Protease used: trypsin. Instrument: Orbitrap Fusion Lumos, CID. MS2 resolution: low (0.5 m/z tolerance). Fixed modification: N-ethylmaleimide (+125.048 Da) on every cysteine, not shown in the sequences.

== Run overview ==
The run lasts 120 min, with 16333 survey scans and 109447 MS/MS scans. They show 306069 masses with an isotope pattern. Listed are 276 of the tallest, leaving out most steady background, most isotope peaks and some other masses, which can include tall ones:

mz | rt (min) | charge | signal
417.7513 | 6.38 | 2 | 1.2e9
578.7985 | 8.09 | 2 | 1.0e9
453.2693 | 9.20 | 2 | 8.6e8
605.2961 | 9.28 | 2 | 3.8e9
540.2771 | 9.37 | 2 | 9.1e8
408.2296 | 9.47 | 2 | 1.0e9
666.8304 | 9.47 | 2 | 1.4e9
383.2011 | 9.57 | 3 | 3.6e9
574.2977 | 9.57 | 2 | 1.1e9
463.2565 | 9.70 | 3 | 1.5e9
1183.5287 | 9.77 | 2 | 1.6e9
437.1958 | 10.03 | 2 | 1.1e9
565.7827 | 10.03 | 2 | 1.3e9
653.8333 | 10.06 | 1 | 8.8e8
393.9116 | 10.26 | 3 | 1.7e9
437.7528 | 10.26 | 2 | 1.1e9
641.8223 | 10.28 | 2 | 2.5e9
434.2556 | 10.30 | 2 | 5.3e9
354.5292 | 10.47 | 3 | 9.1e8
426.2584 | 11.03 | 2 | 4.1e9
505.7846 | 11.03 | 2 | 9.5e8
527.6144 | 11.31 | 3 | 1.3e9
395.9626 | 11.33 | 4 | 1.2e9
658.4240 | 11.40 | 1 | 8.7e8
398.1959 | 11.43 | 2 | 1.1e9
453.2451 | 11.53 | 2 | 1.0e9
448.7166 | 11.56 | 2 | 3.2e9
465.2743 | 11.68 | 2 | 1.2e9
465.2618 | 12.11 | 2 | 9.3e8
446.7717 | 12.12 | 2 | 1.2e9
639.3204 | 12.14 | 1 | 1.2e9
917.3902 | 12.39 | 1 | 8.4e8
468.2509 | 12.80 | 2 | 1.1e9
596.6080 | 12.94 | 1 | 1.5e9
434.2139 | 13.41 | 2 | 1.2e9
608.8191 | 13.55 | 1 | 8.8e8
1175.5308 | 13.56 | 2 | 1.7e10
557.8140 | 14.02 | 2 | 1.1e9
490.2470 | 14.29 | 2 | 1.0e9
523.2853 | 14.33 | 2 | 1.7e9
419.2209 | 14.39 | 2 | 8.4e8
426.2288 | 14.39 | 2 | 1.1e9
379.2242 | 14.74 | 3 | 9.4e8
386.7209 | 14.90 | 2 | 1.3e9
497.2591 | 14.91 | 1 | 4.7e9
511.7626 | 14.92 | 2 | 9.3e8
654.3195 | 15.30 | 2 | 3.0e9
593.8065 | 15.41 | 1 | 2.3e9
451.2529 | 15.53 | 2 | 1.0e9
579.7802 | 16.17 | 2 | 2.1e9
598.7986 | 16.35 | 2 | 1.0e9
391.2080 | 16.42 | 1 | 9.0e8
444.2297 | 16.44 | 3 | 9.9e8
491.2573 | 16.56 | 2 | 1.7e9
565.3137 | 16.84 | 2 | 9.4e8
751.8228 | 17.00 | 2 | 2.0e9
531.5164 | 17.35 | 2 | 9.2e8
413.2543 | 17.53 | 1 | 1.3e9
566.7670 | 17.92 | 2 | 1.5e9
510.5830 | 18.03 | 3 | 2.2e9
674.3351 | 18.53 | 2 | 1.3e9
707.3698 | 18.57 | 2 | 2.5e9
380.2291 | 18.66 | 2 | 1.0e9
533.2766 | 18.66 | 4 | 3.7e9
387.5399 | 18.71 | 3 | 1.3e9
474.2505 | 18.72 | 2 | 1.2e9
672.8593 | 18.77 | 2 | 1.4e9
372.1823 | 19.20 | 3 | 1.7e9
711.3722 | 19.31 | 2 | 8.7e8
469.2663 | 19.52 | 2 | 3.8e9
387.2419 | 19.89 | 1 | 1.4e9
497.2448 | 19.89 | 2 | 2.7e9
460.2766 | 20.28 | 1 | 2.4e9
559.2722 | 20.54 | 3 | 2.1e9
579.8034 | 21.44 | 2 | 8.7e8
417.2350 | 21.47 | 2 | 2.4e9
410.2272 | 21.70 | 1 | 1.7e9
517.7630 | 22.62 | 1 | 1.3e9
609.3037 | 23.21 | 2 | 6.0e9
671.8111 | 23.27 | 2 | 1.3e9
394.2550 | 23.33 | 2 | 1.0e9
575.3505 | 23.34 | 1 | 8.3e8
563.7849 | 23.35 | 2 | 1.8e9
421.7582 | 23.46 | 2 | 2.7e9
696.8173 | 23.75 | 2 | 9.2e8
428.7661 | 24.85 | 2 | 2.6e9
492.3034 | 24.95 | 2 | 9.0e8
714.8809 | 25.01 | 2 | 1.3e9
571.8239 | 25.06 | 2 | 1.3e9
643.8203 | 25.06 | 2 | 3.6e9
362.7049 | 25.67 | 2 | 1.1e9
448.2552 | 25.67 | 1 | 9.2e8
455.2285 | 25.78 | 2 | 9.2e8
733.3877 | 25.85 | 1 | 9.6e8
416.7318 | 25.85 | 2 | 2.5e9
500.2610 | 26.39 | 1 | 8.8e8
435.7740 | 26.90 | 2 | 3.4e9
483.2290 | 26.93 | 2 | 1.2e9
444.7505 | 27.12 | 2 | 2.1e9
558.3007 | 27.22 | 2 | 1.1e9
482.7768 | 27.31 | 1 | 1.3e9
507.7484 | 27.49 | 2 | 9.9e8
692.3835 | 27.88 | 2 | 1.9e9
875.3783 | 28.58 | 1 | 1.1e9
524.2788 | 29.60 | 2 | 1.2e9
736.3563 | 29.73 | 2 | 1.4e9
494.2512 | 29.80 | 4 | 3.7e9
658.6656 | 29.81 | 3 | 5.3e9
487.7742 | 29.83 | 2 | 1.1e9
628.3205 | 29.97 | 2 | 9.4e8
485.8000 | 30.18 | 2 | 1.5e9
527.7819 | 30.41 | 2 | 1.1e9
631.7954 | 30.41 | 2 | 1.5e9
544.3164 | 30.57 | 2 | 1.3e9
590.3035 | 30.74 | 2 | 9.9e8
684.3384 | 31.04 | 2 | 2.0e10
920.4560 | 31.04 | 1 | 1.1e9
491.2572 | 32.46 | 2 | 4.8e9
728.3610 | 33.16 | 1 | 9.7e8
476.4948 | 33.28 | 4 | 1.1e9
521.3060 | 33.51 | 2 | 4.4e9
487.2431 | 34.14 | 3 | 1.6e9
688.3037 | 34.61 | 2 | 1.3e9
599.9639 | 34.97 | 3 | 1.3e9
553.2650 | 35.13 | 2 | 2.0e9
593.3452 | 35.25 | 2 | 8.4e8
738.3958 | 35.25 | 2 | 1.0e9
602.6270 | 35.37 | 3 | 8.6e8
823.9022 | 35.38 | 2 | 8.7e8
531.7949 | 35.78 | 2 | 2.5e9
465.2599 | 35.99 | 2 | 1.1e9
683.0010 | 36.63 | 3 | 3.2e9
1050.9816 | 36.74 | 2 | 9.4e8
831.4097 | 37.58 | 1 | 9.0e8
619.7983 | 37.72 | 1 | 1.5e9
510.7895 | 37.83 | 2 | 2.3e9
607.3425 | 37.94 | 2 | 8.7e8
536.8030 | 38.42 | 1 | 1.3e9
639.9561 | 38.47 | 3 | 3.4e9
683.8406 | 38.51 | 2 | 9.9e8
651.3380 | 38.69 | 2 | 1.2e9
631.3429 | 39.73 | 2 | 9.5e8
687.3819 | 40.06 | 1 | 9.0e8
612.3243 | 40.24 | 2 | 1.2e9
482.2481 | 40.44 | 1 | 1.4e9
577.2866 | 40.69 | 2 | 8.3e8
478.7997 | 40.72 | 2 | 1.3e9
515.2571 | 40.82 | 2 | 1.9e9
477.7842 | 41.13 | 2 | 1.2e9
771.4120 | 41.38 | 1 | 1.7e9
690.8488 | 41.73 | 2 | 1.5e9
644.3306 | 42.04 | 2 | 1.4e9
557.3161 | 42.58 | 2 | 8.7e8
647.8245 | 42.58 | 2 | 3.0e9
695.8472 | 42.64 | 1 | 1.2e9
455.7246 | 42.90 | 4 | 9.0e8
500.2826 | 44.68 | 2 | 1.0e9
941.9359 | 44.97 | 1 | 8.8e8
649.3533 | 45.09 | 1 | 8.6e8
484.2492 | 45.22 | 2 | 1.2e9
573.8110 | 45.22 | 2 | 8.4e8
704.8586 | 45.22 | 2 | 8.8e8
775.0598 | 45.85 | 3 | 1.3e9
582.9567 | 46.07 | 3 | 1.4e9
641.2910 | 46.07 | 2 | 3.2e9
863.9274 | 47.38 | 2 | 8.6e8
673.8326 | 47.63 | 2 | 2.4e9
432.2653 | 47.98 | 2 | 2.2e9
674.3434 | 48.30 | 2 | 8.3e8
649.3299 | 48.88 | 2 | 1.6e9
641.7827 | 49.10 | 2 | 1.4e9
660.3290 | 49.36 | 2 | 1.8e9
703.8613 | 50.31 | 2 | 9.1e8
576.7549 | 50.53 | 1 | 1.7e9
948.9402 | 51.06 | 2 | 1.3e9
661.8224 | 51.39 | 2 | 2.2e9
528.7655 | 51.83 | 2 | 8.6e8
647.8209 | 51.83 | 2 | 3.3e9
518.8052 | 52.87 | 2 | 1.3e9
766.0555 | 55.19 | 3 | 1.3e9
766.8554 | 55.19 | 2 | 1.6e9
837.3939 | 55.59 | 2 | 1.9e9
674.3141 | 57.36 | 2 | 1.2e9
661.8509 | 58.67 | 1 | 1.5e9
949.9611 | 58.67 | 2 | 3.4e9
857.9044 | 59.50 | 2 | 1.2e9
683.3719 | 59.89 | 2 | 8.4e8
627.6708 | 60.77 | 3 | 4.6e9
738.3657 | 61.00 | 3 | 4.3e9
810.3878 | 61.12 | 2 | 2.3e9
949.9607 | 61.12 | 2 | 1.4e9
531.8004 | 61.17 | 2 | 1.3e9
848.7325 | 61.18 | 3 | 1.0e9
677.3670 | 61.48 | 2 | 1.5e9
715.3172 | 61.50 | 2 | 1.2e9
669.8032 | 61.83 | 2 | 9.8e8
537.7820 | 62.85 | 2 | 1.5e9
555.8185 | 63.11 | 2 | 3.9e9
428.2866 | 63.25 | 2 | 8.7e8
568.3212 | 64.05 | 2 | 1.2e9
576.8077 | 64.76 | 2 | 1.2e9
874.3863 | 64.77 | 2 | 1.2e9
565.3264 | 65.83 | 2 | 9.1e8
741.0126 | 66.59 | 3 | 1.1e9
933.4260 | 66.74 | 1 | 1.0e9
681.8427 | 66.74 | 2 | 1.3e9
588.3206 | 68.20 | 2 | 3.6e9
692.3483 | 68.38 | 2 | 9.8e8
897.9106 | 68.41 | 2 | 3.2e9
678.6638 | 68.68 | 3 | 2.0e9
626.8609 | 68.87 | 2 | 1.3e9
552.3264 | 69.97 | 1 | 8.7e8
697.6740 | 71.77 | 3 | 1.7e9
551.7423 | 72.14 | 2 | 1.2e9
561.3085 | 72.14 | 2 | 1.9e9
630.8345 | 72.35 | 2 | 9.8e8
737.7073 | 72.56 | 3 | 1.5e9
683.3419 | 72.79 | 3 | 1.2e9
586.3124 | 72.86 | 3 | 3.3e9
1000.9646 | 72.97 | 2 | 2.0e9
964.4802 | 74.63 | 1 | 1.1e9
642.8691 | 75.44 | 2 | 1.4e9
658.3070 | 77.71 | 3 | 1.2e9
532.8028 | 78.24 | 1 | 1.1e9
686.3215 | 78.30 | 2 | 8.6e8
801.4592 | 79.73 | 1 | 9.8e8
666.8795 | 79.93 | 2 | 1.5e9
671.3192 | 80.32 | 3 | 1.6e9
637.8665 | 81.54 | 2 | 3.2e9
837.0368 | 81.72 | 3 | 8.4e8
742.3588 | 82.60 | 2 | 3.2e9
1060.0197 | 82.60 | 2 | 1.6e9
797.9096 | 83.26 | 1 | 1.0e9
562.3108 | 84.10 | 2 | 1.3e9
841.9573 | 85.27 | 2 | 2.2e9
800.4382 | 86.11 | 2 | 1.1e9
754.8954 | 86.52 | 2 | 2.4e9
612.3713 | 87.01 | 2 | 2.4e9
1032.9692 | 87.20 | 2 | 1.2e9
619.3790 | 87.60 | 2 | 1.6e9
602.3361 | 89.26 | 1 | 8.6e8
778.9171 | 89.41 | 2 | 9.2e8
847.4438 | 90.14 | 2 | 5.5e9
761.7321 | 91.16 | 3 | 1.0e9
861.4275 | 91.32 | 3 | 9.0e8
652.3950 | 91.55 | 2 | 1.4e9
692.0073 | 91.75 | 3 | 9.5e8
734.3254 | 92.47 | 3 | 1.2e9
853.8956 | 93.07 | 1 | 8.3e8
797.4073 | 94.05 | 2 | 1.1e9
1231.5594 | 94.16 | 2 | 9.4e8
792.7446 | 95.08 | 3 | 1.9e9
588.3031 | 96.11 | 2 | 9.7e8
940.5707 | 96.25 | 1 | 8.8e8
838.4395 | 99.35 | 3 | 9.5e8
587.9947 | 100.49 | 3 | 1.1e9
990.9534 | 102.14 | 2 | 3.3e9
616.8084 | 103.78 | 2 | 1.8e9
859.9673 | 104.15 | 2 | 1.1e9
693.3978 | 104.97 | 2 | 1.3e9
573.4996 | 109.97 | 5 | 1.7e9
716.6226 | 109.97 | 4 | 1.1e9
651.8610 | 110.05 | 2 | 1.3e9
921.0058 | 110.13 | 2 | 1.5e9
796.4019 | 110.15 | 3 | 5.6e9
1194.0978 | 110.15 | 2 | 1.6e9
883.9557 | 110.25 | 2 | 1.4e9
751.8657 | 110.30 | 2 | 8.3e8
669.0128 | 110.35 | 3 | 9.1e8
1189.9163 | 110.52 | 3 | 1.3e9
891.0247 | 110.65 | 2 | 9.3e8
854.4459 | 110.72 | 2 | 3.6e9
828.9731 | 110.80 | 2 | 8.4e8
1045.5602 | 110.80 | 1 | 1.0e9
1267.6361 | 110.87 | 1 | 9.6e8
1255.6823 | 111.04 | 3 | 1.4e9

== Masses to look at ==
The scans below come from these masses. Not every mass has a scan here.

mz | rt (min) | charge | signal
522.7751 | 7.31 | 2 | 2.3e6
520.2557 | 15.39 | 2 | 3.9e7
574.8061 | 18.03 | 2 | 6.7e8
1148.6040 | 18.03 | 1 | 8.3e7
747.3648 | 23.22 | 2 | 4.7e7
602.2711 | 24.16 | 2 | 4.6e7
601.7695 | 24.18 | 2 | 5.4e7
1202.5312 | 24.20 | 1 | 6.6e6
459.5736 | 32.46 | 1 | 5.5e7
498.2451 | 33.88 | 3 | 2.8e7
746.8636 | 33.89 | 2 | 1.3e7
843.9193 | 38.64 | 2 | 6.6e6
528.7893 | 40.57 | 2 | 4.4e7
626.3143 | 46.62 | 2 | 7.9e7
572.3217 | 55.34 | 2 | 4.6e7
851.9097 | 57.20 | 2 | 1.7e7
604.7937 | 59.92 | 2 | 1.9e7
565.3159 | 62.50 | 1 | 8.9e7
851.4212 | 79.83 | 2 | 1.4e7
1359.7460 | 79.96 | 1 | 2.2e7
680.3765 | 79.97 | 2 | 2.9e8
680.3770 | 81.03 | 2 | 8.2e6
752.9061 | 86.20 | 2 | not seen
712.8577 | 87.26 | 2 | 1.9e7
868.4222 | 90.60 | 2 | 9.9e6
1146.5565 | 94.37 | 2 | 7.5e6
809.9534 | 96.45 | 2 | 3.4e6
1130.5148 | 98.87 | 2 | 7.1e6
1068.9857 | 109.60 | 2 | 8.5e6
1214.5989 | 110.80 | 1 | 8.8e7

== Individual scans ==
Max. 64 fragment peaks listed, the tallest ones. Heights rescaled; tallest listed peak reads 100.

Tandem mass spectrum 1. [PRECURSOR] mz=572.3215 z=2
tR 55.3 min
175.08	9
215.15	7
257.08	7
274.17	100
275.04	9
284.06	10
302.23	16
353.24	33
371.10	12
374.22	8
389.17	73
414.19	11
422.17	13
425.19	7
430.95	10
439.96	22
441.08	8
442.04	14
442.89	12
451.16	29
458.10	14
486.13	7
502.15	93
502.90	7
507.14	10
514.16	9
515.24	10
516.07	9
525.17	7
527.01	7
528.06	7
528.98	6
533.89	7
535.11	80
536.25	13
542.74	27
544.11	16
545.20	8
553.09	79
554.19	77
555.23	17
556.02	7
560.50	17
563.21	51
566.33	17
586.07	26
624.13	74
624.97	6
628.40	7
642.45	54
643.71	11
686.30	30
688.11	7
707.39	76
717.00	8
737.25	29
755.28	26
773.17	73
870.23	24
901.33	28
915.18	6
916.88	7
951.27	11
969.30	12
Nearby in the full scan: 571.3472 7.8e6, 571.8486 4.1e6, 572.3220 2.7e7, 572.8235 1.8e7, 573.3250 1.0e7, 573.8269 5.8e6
Interpreted peaks: y1 = 175.08; y2 = 274.17; y3 = 389.17; y4 = 502.15; y6 = 686.30; y7 = 773.17; y8 = 901.33; y8++ = 451.16; b3 = 371.10; b4 = 458.10; b6 = 642.45; b7 = 755.28; b8 = 870.23; b9 = 969.30; y2-NH3 = 257.08; b4-H2O = 439.96; b5-H2O = 553.09; b6-H2O = 624.13; b7-H2O = 737.25; b9-H2O = 951.27; a2 = 215.15; p-H2O++ = 563.21; b6-H2O iso1 = 624.97
Peptide candidates:
- ELQSLALDVR | almost certain, 99%

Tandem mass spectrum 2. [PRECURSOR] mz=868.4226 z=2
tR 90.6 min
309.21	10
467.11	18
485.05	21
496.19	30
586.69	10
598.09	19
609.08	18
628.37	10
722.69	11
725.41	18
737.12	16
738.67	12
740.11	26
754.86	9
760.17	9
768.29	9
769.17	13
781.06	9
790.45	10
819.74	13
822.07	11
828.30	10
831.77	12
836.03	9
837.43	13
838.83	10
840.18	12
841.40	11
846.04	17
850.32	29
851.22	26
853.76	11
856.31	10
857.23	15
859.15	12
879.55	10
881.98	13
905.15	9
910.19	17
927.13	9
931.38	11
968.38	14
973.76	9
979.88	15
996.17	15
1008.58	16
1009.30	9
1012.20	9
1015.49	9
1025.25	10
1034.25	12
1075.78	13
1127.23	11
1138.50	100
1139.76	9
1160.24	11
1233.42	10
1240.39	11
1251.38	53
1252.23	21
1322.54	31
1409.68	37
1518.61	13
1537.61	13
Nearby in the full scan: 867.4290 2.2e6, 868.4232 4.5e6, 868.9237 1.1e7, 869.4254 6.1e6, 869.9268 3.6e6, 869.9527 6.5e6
Interpreted peaks: y4 = 496.19; y5 = 609.08; y6 = 740.11; y8 = 910.19; y9 = 1138.50; y10 = 1251.38; y11 = 1322.54; y12 = 1409.68; y13 = 1537.61; y13++ = 769.17; y14++ = 819.74; b5 = 485.05; b6 = 598.09; b9 = 996.17; b10 = 1127.23; b11 = 1240.39; b13 = 1518.61; y10-H2O = 1233.42; b5-H2O = 467.11; p-H2O++ = 859.15; y10 iso1 = 1252.23
Peptide candidates:
- PTQSAICAVMLYDAK | almost certain, 99%

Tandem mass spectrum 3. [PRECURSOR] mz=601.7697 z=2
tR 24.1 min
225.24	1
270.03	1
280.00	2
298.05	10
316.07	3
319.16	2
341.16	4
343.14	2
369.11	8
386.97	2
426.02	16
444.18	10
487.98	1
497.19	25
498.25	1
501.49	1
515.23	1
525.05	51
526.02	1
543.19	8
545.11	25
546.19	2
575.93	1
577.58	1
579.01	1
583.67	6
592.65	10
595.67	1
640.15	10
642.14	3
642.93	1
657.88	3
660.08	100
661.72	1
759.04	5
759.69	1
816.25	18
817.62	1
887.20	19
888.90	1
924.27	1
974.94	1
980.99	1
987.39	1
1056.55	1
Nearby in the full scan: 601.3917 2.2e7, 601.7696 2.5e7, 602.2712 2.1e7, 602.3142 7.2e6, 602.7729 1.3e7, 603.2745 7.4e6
Interpreted peaks: y3 = 319.16; y5 = 545.11; y6 = 660.08; y7 = 759.04; y8 = 816.25; y9 = 887.20; b2 = 316.07; b5 = 543.19; y6-H2O = 642.14; b2-H2O = 298.05; b3-H2O = 369.11; b4-H2O = 426.02; b5-H2O = 525.05; b6-H2O = 640.15; b4 or y9++ = 444.18; p-H2O++ = 592.65; b5-H2O iso1 = 526.02; y5 iso1 = 546.19
Peptide candidates:
- EWAGVDPEDGK | almost certain, 99%

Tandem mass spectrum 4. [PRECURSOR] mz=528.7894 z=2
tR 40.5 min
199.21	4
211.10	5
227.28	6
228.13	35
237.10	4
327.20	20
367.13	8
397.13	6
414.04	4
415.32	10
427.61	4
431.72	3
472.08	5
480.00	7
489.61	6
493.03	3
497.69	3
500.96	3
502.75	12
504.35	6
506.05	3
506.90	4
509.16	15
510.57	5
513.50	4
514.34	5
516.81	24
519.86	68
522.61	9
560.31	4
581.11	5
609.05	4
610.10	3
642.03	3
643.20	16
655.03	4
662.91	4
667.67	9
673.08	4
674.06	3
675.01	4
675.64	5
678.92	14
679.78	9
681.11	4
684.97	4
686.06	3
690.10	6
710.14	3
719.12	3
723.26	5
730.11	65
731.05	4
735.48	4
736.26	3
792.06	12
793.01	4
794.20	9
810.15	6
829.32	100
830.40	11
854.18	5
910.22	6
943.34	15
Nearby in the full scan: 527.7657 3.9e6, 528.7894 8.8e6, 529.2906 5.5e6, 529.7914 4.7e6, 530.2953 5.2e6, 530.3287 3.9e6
Interpreted peaks: y3 = 367.13; y4 = 480.00; y5 = 643.20; y6 = 730.11; y7 = 829.32; y7++ = 415.32; y8 = 943.34; b2 = 228.13; b3 = 327.20; b4 = 414.04; b6 = 690.10; b8 = 910.22; b2-NH3 = 211.10; b4-NH3 = 397.13; p-H2O++ = 519.86; y6 iso1 = 731.05; y7 iso1 = 830.40
Peptide candidates:
- INVSYIGYK | almost certain, 99%

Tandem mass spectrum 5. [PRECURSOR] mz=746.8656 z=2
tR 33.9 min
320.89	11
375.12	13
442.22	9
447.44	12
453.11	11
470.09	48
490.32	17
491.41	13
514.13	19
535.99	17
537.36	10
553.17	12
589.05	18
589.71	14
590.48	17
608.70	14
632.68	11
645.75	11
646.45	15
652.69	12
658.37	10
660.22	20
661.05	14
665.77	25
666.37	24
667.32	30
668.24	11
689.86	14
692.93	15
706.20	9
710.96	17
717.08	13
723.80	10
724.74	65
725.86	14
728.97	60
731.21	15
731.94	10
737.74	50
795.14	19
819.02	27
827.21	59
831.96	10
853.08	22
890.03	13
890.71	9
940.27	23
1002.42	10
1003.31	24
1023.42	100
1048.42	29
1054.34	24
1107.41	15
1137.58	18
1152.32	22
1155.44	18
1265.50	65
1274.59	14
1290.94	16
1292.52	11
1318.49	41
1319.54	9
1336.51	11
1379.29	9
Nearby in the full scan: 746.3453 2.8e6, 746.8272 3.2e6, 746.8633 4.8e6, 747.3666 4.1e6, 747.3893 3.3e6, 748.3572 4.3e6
Interpreted peaks: y4 = 553.17; y6 = 795.14; y7 = 1023.42; y8 = 1152.32; y9 = 1265.50; b4 = 470.09; b6 = 827.21; b7 = 940.27; b8 = 1054.34; b9 = 1155.44; b10 = 1318.49; b4-NH3 = 453.11; a4 = 442.22; p-H2O++ = 737.74; b10 iso1 = 1319.54
Peptide candidates:
- ARLECEINTYR | almost certain, 99%

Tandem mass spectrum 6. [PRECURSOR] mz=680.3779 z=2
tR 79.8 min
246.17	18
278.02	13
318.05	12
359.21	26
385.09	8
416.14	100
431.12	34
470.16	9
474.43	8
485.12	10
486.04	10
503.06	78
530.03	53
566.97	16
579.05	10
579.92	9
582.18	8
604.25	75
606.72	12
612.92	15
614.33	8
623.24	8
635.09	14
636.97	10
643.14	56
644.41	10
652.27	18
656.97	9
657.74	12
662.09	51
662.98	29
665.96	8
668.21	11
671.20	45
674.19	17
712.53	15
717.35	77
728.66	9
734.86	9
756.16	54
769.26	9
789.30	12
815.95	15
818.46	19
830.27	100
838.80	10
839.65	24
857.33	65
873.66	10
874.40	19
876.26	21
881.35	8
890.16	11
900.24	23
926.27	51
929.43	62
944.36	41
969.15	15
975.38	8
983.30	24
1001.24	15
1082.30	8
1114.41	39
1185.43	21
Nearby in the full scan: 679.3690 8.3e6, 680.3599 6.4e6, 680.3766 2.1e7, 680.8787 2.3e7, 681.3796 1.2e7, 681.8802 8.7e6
Interpreted peaks: y2 = 246.17; y4 = 416.14; y5 = 503.06; y6 = 604.25; y7 = 717.35; y8 = 830.27; y9 = 929.43; y12++ = 623.24; b3 = 318.05; b4 = 431.12; b5 = 530.03; b6 = 643.14; b7 = 756.16; b8 = 857.33; b9 = 944.36; b10 = 1001.24; b11 = 1114.41; b12 = 1185.43; y5-H2O = 485.12; b9-H2O = 926.27; b10-H2O = 983.30; y3 or y7++ = 359.21; p-H2O++ = 671.20
Peptide candidates:
- DSDIVIITSGIAR | almost certain, 99%

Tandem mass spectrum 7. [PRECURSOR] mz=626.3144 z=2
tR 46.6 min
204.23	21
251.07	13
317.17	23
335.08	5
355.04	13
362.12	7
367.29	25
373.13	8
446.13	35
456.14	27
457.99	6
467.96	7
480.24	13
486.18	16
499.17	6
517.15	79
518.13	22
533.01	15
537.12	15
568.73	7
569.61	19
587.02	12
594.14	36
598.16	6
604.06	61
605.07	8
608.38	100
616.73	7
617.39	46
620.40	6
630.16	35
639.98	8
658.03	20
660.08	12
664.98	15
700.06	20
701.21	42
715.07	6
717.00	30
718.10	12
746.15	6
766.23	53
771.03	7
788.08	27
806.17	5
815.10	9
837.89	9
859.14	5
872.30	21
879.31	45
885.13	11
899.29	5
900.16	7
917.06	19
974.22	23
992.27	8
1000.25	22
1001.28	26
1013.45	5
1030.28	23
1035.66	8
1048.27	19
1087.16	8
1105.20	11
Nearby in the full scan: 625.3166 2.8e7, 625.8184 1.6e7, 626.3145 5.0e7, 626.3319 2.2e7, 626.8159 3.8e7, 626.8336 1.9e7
Interpreted peaks: y2 = 204.23; y3 = 317.17; y4 = 446.13; y5 = 517.15; y6 = 630.16; y7 = 701.21; y8 = 815.10; y9 = 872.30; b8 = 806.17; b10 = 1048.27; b11 = 1105.20; y5-H2O = 499.17; b3-H2O = 362.12; b5-H2O = 533.01; b6-H2O = 604.06; b8-H2O = 788.08; b10-H2O = 1030.28; p-H2O++ = 617.39; y5 iso1 = 518.13
Peptide candidates:
- ESYGNALAELGK | almost certain, 99%

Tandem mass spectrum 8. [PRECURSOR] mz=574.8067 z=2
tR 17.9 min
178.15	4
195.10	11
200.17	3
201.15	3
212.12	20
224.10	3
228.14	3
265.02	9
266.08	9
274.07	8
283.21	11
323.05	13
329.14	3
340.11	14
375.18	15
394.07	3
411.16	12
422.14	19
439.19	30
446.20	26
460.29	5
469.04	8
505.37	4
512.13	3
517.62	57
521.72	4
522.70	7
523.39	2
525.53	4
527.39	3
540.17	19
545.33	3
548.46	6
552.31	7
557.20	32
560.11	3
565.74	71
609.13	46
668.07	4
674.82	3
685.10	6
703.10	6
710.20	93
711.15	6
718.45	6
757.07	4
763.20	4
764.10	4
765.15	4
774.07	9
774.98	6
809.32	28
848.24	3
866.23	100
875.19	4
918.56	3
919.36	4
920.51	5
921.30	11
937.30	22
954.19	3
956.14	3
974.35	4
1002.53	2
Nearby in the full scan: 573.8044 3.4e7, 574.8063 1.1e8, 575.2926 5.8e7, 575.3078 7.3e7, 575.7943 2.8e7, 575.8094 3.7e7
Interpreted peaks: y2 = 274.07; y3 = 375.18; y4 = 446.20; y5 = 609.13; y6 = 710.20; y7 = 809.32; y8 = 866.23; y9 = 937.30; y10++ = 517.62; b2 = 212.12; b3 = 283.21; b4 = 340.11; b5 = 439.19; b6 = 540.17; b7 = 703.10; b8 = 774.07; b9 = 875.19; b10 = 974.35; y9-H2O = 919.36; b2-NH3 = 195.10; b3-H2O = 265.02; b3-NH3 = 266.08; b4-NH3 = 323.05; b5-NH3 = 422.14; b7-H2O = 685.10; a5 = 411.16; p-H2O++ = 565.74; y6 iso1 = 711.15
Peptide candidates:
- NPAGVTYATVR | almost certain, 99%

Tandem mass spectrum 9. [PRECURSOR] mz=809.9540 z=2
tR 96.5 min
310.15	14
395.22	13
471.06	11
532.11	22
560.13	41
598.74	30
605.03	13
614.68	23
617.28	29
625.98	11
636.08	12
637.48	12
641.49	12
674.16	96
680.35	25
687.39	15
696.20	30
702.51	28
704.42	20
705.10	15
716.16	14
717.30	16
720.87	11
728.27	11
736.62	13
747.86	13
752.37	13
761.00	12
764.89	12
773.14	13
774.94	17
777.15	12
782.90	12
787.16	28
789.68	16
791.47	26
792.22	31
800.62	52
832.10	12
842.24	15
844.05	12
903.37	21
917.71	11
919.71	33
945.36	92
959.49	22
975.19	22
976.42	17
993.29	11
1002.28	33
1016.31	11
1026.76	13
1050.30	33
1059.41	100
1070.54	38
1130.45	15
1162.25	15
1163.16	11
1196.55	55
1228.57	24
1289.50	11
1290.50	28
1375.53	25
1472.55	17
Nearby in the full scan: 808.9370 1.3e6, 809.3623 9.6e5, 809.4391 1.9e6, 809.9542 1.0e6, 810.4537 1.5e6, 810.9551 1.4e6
Interpreted peaks: y7 = 787.16; y8 = 844.05; y9 = 945.36; y10 = 1002.28; y11 = 1059.41; y12 = 1196.55; y12++ = 598.74; b3 = 310.15; b5 = 560.13; b6 = 617.28; b9 = 832.10; b13 = 1228.57; b14++ = 680.35; b15 = 1472.55; a4 = 395.22; a5 = 532.11; y6 or b7 = 674.16; p-H2O++ = 800.62
Peptide candidates:
- PLVLHGGTGIPADMIK | almost certain, 99%

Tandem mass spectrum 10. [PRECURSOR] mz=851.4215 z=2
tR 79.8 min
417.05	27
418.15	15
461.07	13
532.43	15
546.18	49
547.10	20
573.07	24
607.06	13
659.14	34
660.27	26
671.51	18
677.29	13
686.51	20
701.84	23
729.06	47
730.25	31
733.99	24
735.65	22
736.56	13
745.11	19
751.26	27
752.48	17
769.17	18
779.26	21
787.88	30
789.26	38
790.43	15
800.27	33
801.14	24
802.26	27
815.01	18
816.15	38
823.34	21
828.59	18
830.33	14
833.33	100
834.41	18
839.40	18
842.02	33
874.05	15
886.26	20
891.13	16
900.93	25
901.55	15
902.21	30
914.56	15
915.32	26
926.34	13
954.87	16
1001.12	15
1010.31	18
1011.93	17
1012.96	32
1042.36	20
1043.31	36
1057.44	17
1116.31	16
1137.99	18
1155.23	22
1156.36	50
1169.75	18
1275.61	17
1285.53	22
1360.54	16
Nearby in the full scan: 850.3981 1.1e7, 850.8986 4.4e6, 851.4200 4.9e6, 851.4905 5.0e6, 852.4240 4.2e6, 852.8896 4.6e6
Interpreted peaks: y7 = 789.26; y8 = 902.21; y10 = 1116.31; y12 = 1360.54; b7 = 800.27; b9 = 1042.36; p-H2O++ = 842.02; y7 iso1 = 790.43
Peptide candidates:
- LEVEDDVLEIEAN(+0.98)GR | less likely, 20%
- LEVEDDVLEIEANGR selected as M+1 | less likely, 5%

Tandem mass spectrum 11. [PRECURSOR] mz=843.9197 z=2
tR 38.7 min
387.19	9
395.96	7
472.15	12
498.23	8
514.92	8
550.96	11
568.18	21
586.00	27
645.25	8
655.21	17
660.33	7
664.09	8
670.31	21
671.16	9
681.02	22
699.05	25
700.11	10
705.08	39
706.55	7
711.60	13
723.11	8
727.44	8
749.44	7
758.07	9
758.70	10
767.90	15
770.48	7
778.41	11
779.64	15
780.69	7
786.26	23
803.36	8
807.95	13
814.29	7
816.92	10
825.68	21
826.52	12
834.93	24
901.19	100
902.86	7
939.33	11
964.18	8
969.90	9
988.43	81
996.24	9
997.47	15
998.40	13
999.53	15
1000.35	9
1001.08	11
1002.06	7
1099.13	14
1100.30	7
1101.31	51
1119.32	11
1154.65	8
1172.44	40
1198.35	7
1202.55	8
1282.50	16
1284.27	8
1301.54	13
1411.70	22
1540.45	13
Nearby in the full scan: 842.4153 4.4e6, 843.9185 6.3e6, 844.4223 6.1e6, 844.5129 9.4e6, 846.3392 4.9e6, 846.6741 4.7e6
Interpreted peaks: y5 = 705.08; y7 = 901.19; y8 = 988.43; y9 = 1101.31; y10 = 1172.44; y11 = 1301.54; y13++ = 758.70; b5 = 514.92; b6 = 586.00; b7 = 699.05; b8 = 786.26; b11 = 1119.32; b12 = 1282.50; b14 = 1540.45; y11-NH3 = 1284.27; b5-NH3 = 498.23; y4 or b6-H2O = 568.18; p-H2O++ = 834.93; b7 iso1 = 700.11
Peptide candidates:
- LGSQEALSPVHYEEK | almost certain, 99%

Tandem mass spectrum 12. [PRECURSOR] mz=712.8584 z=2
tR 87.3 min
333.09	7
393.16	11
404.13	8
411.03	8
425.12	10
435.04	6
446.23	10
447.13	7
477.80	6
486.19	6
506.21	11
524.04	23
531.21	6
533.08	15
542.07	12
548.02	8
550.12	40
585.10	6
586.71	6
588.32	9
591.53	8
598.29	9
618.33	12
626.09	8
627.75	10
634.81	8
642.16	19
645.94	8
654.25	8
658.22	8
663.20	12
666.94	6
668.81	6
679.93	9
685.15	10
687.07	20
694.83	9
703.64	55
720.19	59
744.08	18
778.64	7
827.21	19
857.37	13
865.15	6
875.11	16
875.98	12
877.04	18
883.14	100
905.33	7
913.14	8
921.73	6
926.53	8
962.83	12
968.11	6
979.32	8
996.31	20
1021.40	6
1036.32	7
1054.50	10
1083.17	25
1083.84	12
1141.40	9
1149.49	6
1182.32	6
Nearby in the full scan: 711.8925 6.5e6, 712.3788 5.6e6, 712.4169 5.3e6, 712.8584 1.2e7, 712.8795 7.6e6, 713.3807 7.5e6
Interpreted peaks: y3 = 435.04; y4 = 550.12; y5 = 663.20; y6 = 720.19; y7 = 883.14; y8 = 996.31; y9 = 1083.17; y10 = 1182.32; y7-H2O = 865.15; y8-NH3 = 979.32; b4-H2O = 411.03; b5-H2O = 524.04; b8-H2O = 857.37; y4-NH3 or y9-H2O++ = 533.08; b5 or y9++ = 542.07; p-H2O++ = 703.64
Peptide candidates:
- ELVSIYGLDEMR | almost certain, 99%

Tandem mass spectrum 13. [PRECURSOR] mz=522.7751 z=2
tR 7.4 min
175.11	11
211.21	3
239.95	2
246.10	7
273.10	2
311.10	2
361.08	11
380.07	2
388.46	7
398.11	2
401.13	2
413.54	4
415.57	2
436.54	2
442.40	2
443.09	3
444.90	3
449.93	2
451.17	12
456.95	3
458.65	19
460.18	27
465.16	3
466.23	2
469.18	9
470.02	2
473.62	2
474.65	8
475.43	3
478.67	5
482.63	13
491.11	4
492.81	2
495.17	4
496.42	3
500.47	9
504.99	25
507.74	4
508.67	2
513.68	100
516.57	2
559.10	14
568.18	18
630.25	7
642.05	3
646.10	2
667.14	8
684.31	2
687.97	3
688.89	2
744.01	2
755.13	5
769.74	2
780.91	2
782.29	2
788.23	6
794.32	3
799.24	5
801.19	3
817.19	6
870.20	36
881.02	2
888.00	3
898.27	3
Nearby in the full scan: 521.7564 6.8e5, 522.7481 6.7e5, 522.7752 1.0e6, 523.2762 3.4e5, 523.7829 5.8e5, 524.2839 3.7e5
Interpreted peaks: y1 = 175.11; y2 = 246.10; y3 = 361.08; y4 = 460.18; y5 = 559.10; y6 = 630.25; y8 = 788.23; y9++ = 458.65; b7 = 684.31; b8 = 799.24; b9 = 870.20; y4-NH3 = 443.09; b2-NH3 = 239.95; b3-NH3 = 311.10; b4-NH3 = 398.11; b5-NH3 = 469.18; b6-NH3 = 568.18; b7-NH3 = 667.14; b8-NH3 = 782.29; p-H2O++ = 513.68; b5-NH3 iso1 = 470.02
Peptide candidates:
- QQASAVVDAR | almost certain, 99%

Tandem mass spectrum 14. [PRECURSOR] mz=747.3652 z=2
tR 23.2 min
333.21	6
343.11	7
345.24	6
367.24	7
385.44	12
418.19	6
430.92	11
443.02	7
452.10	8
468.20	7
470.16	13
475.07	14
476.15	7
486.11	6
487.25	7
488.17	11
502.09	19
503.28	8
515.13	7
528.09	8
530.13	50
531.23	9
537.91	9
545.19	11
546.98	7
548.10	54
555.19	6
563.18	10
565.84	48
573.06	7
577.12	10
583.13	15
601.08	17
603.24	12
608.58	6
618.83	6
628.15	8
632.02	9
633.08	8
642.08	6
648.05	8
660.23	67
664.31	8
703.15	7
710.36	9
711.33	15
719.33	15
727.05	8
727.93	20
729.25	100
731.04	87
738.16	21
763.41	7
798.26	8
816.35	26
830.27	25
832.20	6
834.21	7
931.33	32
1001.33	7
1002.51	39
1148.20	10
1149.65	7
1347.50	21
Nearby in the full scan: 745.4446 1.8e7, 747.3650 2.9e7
Interpreted peaks: y5 = 603.24; y6 = 660.23; y8 = 830.27; y9 = 931.33; y10 = 1002.51; b5 = 563.18; b6 = 664.31; b8 = 834.21; b13 = 1347.50; b5-H2O = 545.19; b8-H2O = 816.35; b10-H2O = 1001.33; b4-NH3 or y4 = 475.07; p-H2O++ = 738.16
Peptide candidates:
- TENFATVAGQEAQK | almost certain, 99%

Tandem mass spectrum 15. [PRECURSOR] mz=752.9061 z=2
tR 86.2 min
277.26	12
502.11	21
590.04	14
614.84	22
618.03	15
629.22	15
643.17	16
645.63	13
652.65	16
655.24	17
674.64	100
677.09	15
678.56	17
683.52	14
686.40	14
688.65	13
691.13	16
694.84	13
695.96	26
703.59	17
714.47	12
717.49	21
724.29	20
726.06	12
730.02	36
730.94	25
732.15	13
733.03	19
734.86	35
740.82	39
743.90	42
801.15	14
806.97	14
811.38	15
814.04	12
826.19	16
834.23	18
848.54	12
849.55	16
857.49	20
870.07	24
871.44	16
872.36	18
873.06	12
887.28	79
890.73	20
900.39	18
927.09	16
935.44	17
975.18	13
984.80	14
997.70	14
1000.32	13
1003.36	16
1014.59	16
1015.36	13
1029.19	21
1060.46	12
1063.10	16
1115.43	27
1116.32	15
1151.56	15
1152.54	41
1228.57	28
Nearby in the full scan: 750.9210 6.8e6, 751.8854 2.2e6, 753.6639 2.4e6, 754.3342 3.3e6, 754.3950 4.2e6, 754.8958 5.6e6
Interpreted peaks: y5 = 643.17; y7 = 887.28; y8 = 1000.32; y9 = 1115.43; y10 = 1228.57; y10++ = 614.84; b5 = 618.03; p-H2O++ = 743.90; y9 iso1 = 1116.32
Peptide candidates:
- IYLDIDENQIIR | about even, 45%

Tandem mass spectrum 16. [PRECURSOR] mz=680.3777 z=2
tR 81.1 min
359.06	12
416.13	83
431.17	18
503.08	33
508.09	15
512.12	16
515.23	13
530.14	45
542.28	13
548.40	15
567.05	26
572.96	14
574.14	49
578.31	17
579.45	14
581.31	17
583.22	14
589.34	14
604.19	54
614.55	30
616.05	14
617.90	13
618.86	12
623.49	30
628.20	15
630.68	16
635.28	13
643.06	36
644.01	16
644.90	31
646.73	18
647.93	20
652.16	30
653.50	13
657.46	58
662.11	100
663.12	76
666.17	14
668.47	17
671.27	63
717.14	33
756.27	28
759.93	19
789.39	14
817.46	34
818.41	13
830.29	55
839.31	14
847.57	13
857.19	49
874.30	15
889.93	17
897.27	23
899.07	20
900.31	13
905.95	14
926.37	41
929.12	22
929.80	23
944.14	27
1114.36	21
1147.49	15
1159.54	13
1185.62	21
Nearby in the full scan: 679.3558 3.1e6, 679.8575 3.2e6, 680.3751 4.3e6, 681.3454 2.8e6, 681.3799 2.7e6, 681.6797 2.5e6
Same precursor as scan 6. Recurring here: that scan's b9, b11, b12, y4, y5, y6, y7 and y8.
Interpreted peaks: y3 = 359.06; y4 = 416.13; y5 = 503.08; y6 = 604.19; y7 = 717.14; y8 = 830.29; b4 = 431.17; b5 = 530.14; b6 = 643.06; b7 = 756.27; b8 = 857.19; b9 = 944.14; b11 = 1114.36; b12 = 1185.62; b5-H2O = 512.12; b8-H2O = 839.31; b9-H2O = 926.37; p-H2O++ = 671.27; b6 iso1 = 644.01
Peptide candidates:
- DSDIVIITSGIAR | almost certain, 99%

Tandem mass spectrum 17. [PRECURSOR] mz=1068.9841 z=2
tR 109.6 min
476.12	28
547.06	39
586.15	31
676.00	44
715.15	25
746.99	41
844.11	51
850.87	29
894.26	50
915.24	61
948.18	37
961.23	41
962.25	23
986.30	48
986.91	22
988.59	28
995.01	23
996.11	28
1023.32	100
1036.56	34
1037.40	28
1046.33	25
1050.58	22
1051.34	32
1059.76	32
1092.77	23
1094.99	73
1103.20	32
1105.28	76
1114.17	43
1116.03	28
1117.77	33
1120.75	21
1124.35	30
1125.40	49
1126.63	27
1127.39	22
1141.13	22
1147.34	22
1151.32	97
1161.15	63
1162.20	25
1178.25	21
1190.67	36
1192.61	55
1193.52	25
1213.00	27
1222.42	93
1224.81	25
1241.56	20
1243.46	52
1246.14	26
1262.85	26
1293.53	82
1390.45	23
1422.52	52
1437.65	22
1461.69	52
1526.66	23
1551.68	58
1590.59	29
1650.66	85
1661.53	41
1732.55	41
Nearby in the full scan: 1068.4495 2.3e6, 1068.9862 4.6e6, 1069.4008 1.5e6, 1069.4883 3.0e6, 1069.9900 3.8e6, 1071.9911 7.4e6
Interpreted peaks: y4 = 476.12; y5 = 547.06; y6 = 676.00; y7 = 746.99; y8 = 894.26; y9 = 1023.32; y10 = 1151.32; y11 = 1222.42; y12 = 1293.53; y13 = 1422.52; y14 = 1551.68; y15 = 1650.66; b5 = 586.15; b6 = 715.15; b7 = 844.11; b8 = 915.24; b9 = 986.30; b10 = 1114.17; b11 = 1243.46; b12 = 1390.45; b13 = 1461.69; b14 = 1590.59; b15 = 1661.53; b16 = 1732.55; p-H2O++ = 1059.76
Peptide candidates:
- M(+15.99)PEIVEEAAQEFAEAAEEK | almost certain, 99%

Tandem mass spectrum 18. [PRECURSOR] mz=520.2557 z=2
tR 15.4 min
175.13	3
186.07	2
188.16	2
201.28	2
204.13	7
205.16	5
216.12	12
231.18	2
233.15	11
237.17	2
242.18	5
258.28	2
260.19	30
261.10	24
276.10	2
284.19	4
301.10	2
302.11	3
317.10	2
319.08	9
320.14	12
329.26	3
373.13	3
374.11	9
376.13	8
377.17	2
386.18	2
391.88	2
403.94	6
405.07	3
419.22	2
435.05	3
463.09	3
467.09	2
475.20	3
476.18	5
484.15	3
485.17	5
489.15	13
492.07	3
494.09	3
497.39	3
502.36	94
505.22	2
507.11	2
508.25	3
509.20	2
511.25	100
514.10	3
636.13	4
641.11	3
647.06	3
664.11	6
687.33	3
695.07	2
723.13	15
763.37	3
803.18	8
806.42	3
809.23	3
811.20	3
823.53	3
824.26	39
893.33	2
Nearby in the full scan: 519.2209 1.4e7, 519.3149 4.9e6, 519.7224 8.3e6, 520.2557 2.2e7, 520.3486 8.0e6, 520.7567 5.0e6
Interpreted peaks: y3 = 376.13; y4 = 489.15; y5++ = 319.08; y6 = 723.13; y7 = 824.26; b2 = 216.12; b3 = 317.10; b4 = 403.94; b6 = 664.11; b8 = 893.33; b6-NH3 = 647.06; p-H2O++ = 511.25; y3 iso1 = 377.17
Peptide candidates:
- NTTSFLNDK | almost certain, 99%

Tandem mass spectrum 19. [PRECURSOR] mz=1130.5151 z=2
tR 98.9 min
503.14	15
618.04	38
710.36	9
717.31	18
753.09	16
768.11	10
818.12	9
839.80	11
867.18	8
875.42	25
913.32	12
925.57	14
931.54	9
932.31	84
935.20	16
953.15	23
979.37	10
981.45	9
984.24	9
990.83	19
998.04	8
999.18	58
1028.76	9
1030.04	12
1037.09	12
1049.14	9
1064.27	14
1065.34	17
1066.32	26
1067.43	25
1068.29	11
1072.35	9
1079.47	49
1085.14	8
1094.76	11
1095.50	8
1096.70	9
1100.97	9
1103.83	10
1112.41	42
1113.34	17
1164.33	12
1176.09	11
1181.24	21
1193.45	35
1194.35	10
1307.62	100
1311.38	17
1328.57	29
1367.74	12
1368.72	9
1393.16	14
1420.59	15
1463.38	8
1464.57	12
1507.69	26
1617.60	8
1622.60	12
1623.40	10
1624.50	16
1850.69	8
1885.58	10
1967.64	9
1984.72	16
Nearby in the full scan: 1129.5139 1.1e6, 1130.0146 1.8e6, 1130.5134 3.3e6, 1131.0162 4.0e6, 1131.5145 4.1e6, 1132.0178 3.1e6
Interpreted peaks: y4 = 503.14; y5 = 618.04; y6 = 717.31; y7 = 818.12; y8 = 875.42; y9 = 932.31; y10 = 1079.47; y11 = 1193.45; y12 = 1307.62; y13 = 1420.59; y14 = 1507.69; y15 = 1622.60; y16 = 1850.69; y17++ = 999.18; b5 = 753.09; b7 = 953.15; b9 = 1181.24; b10 = 1328.57; b16 = 1885.58; b17 = 1984.72; b7-H2O = 935.20; b9-NH3 = 1164.33; b10-NH3 = 1311.38; b14-H2O = 1624.50; b17-NH3 = 1967.64; y18++ or b8-H2O = 1049.14; y11 iso1 = 1194.35; y15 iso1 = 1623.40
Peptide candidates:
- YVFCDSINNFGGTVDQVEK | almost certain, 99%

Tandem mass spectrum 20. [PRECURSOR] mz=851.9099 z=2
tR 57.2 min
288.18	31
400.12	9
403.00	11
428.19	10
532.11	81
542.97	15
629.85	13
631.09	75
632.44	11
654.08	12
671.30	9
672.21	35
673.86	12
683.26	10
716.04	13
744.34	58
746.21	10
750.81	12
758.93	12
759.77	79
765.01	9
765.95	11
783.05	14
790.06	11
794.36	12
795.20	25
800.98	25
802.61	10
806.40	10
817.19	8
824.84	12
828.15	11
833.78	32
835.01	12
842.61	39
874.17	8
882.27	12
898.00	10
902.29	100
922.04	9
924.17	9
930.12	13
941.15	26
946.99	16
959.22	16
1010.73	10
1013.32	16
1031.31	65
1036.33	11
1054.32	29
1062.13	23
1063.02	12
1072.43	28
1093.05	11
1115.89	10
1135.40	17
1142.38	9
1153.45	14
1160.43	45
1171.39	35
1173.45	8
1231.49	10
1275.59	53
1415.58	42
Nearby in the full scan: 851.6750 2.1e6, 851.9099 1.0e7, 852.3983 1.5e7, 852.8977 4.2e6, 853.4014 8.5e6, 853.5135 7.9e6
Interpreted peaks: y2 = 288.18; y3 = 403.00; y4 = 532.11; y5 = 631.09; y6 = 744.34; y8 = 902.29; y9 = 1031.31; y10 = 1160.43; y11 = 1275.59; y14++ = 759.77; y15++ = 795.20; b5 = 428.19; b6 = 542.97; b7 = 672.21; b8 = 800.98; b10 = 959.22; b11 = 1072.43; b12 = 1171.39; b14 = 1415.58; y9-H2O = 1013.32; y10-H2O = 1142.38; b7-H2O = 654.08; b8-H2O = 783.05; b10-H2O = 941.15; b11-H2O = 1054.32; b12-H2O = 1153.45; a5 = 400.12; p-H2O++ = 842.61
Peptide candidates:
- LAGGEDEEGTLVEDIR | almost certain, 99%

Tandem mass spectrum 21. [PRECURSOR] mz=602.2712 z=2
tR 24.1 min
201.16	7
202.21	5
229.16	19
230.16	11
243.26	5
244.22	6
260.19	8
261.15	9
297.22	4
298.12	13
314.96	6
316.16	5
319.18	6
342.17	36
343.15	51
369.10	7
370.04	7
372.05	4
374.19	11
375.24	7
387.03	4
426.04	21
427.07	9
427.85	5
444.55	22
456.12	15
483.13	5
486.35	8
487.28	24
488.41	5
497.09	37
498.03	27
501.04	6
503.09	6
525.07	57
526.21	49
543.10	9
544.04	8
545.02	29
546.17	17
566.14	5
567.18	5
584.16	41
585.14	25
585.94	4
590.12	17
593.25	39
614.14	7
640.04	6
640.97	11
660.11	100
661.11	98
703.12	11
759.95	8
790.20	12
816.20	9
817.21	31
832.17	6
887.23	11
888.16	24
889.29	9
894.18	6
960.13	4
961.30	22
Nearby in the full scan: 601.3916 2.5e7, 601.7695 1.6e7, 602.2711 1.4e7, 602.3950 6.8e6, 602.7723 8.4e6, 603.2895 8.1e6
Interpreted peaks: y3 = 319.18; y5 = 545.02; y6 = 660.11; y8 = 816.20; y9 = 887.23; b3 = 387.03; b5 = 543.10; b2-H2O = 298.12; b3-H2O = 369.10; b4-H2O = 426.04; b5-H2O = 525.07; b6-H2O = 640.04
Peptide candidates:
- EWAGVDPEDGK selected as M+1 | almost certain, 99%

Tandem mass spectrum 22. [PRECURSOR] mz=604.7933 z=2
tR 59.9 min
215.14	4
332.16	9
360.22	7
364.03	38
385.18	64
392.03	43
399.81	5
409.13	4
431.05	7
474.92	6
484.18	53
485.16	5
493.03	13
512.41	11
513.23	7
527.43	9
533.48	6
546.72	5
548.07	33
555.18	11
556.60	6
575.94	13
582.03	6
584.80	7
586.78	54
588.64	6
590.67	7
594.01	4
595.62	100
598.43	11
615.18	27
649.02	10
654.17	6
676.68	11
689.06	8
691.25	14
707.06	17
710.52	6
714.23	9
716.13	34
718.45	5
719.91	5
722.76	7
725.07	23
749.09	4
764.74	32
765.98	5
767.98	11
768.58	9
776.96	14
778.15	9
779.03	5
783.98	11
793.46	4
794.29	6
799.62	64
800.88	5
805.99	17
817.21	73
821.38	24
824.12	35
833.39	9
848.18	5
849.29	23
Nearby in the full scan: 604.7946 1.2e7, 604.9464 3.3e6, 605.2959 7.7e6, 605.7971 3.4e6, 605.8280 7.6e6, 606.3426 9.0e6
Interpreted peaks: y3 = 385.18; y4 = 484.18; y5 = 615.18; y6 = 716.13; y7 = 817.21; y7++ = 409.13; b2 = 392.03; b3 = 493.03; b4 = 594.01; b5 = 725.07; b6 = 824.12; b3-H2O = 474.92; b5-H2O = 707.06; a2 = 364.03; p-H2O++ = 595.62; y4 iso1 = 485.16
Peptide candidates:
- CYTTMVPLR | almost certain, 98%

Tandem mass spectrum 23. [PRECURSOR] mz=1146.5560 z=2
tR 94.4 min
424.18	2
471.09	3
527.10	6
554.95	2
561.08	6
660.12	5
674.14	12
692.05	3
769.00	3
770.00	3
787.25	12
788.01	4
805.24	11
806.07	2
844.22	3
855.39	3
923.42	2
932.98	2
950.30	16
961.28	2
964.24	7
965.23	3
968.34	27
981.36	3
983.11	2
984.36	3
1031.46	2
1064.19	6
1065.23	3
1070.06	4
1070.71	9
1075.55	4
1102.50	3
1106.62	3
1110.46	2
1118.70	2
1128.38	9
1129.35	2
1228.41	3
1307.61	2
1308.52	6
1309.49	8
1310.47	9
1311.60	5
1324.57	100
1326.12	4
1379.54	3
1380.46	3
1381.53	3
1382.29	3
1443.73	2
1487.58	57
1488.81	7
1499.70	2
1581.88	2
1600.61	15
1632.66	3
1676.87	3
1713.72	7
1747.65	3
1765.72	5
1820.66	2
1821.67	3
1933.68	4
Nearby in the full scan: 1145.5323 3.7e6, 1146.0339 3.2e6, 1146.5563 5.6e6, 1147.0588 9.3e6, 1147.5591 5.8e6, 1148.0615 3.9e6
Interpreted peaks: y5 = 527.10; y8 = 844.22; y12 = 1324.57; y13 = 1487.58; y14 = 1600.61; y15 = 1713.72; b7 = 805.24; b8 = 968.34; b10 = 1228.41; b15 = 1765.72; b17 = 1933.68; b5-H2O = 561.08; b6-H2O = 674.14; b7-H2O = 787.25; b8-H2O = 950.30; b15-H2O = 1747.65; b7 iso1 = 806.07
Peptide candidates:
- SYSQLLLYPYGYTSEPAPDK | highly likely, 90%

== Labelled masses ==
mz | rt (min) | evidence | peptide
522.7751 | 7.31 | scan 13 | QQASAVVDAR
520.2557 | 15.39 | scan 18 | NTTSFLNDK
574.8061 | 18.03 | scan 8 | NPAGVTYATVR
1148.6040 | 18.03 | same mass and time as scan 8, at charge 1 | NPAGVTYATVR
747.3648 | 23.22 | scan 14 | TENFATVAGQEAQK
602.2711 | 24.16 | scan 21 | EWAGVDPEDGK selected as M+1
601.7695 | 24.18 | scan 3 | EWAGVDPEDGK
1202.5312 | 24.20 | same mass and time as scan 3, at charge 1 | EWAGVDPEDGK
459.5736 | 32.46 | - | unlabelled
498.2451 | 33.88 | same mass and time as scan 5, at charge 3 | ARLECEINTYR
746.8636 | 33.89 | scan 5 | ARLECEINTYR
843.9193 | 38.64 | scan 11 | LGSQEALSPVHYEEK
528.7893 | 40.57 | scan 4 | INVSYIGYK
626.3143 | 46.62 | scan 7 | ESYGNALAELGK
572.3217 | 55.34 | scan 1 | ELQSLALDVR
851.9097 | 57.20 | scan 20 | LAGGEDEEGTLVEDIR
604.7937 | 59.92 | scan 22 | CYTTMVPLR
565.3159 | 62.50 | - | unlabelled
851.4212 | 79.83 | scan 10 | LEVEDDVLEIEAN(+0.98)GR (only a guess)
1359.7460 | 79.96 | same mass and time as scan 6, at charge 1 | DSDIVIITSGIAR
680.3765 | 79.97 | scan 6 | DSDIVIITSGIAR
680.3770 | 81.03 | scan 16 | DSDIVIITSGIAR
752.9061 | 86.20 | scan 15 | IYLDIDENQIIR (only a guess)
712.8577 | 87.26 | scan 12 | ELVSIYGLDEMR
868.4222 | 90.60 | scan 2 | PTQSAICAVMLYDAK
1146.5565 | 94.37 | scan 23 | SYSQLLLYPYGYTSEPAPDK
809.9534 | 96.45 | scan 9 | PLVLHGGTGIPADMIK
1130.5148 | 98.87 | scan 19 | YVFCDSINNFGGTVDQVEK
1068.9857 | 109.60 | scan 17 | M(+15.99)PEIVEEAAQEFAEAAEEK
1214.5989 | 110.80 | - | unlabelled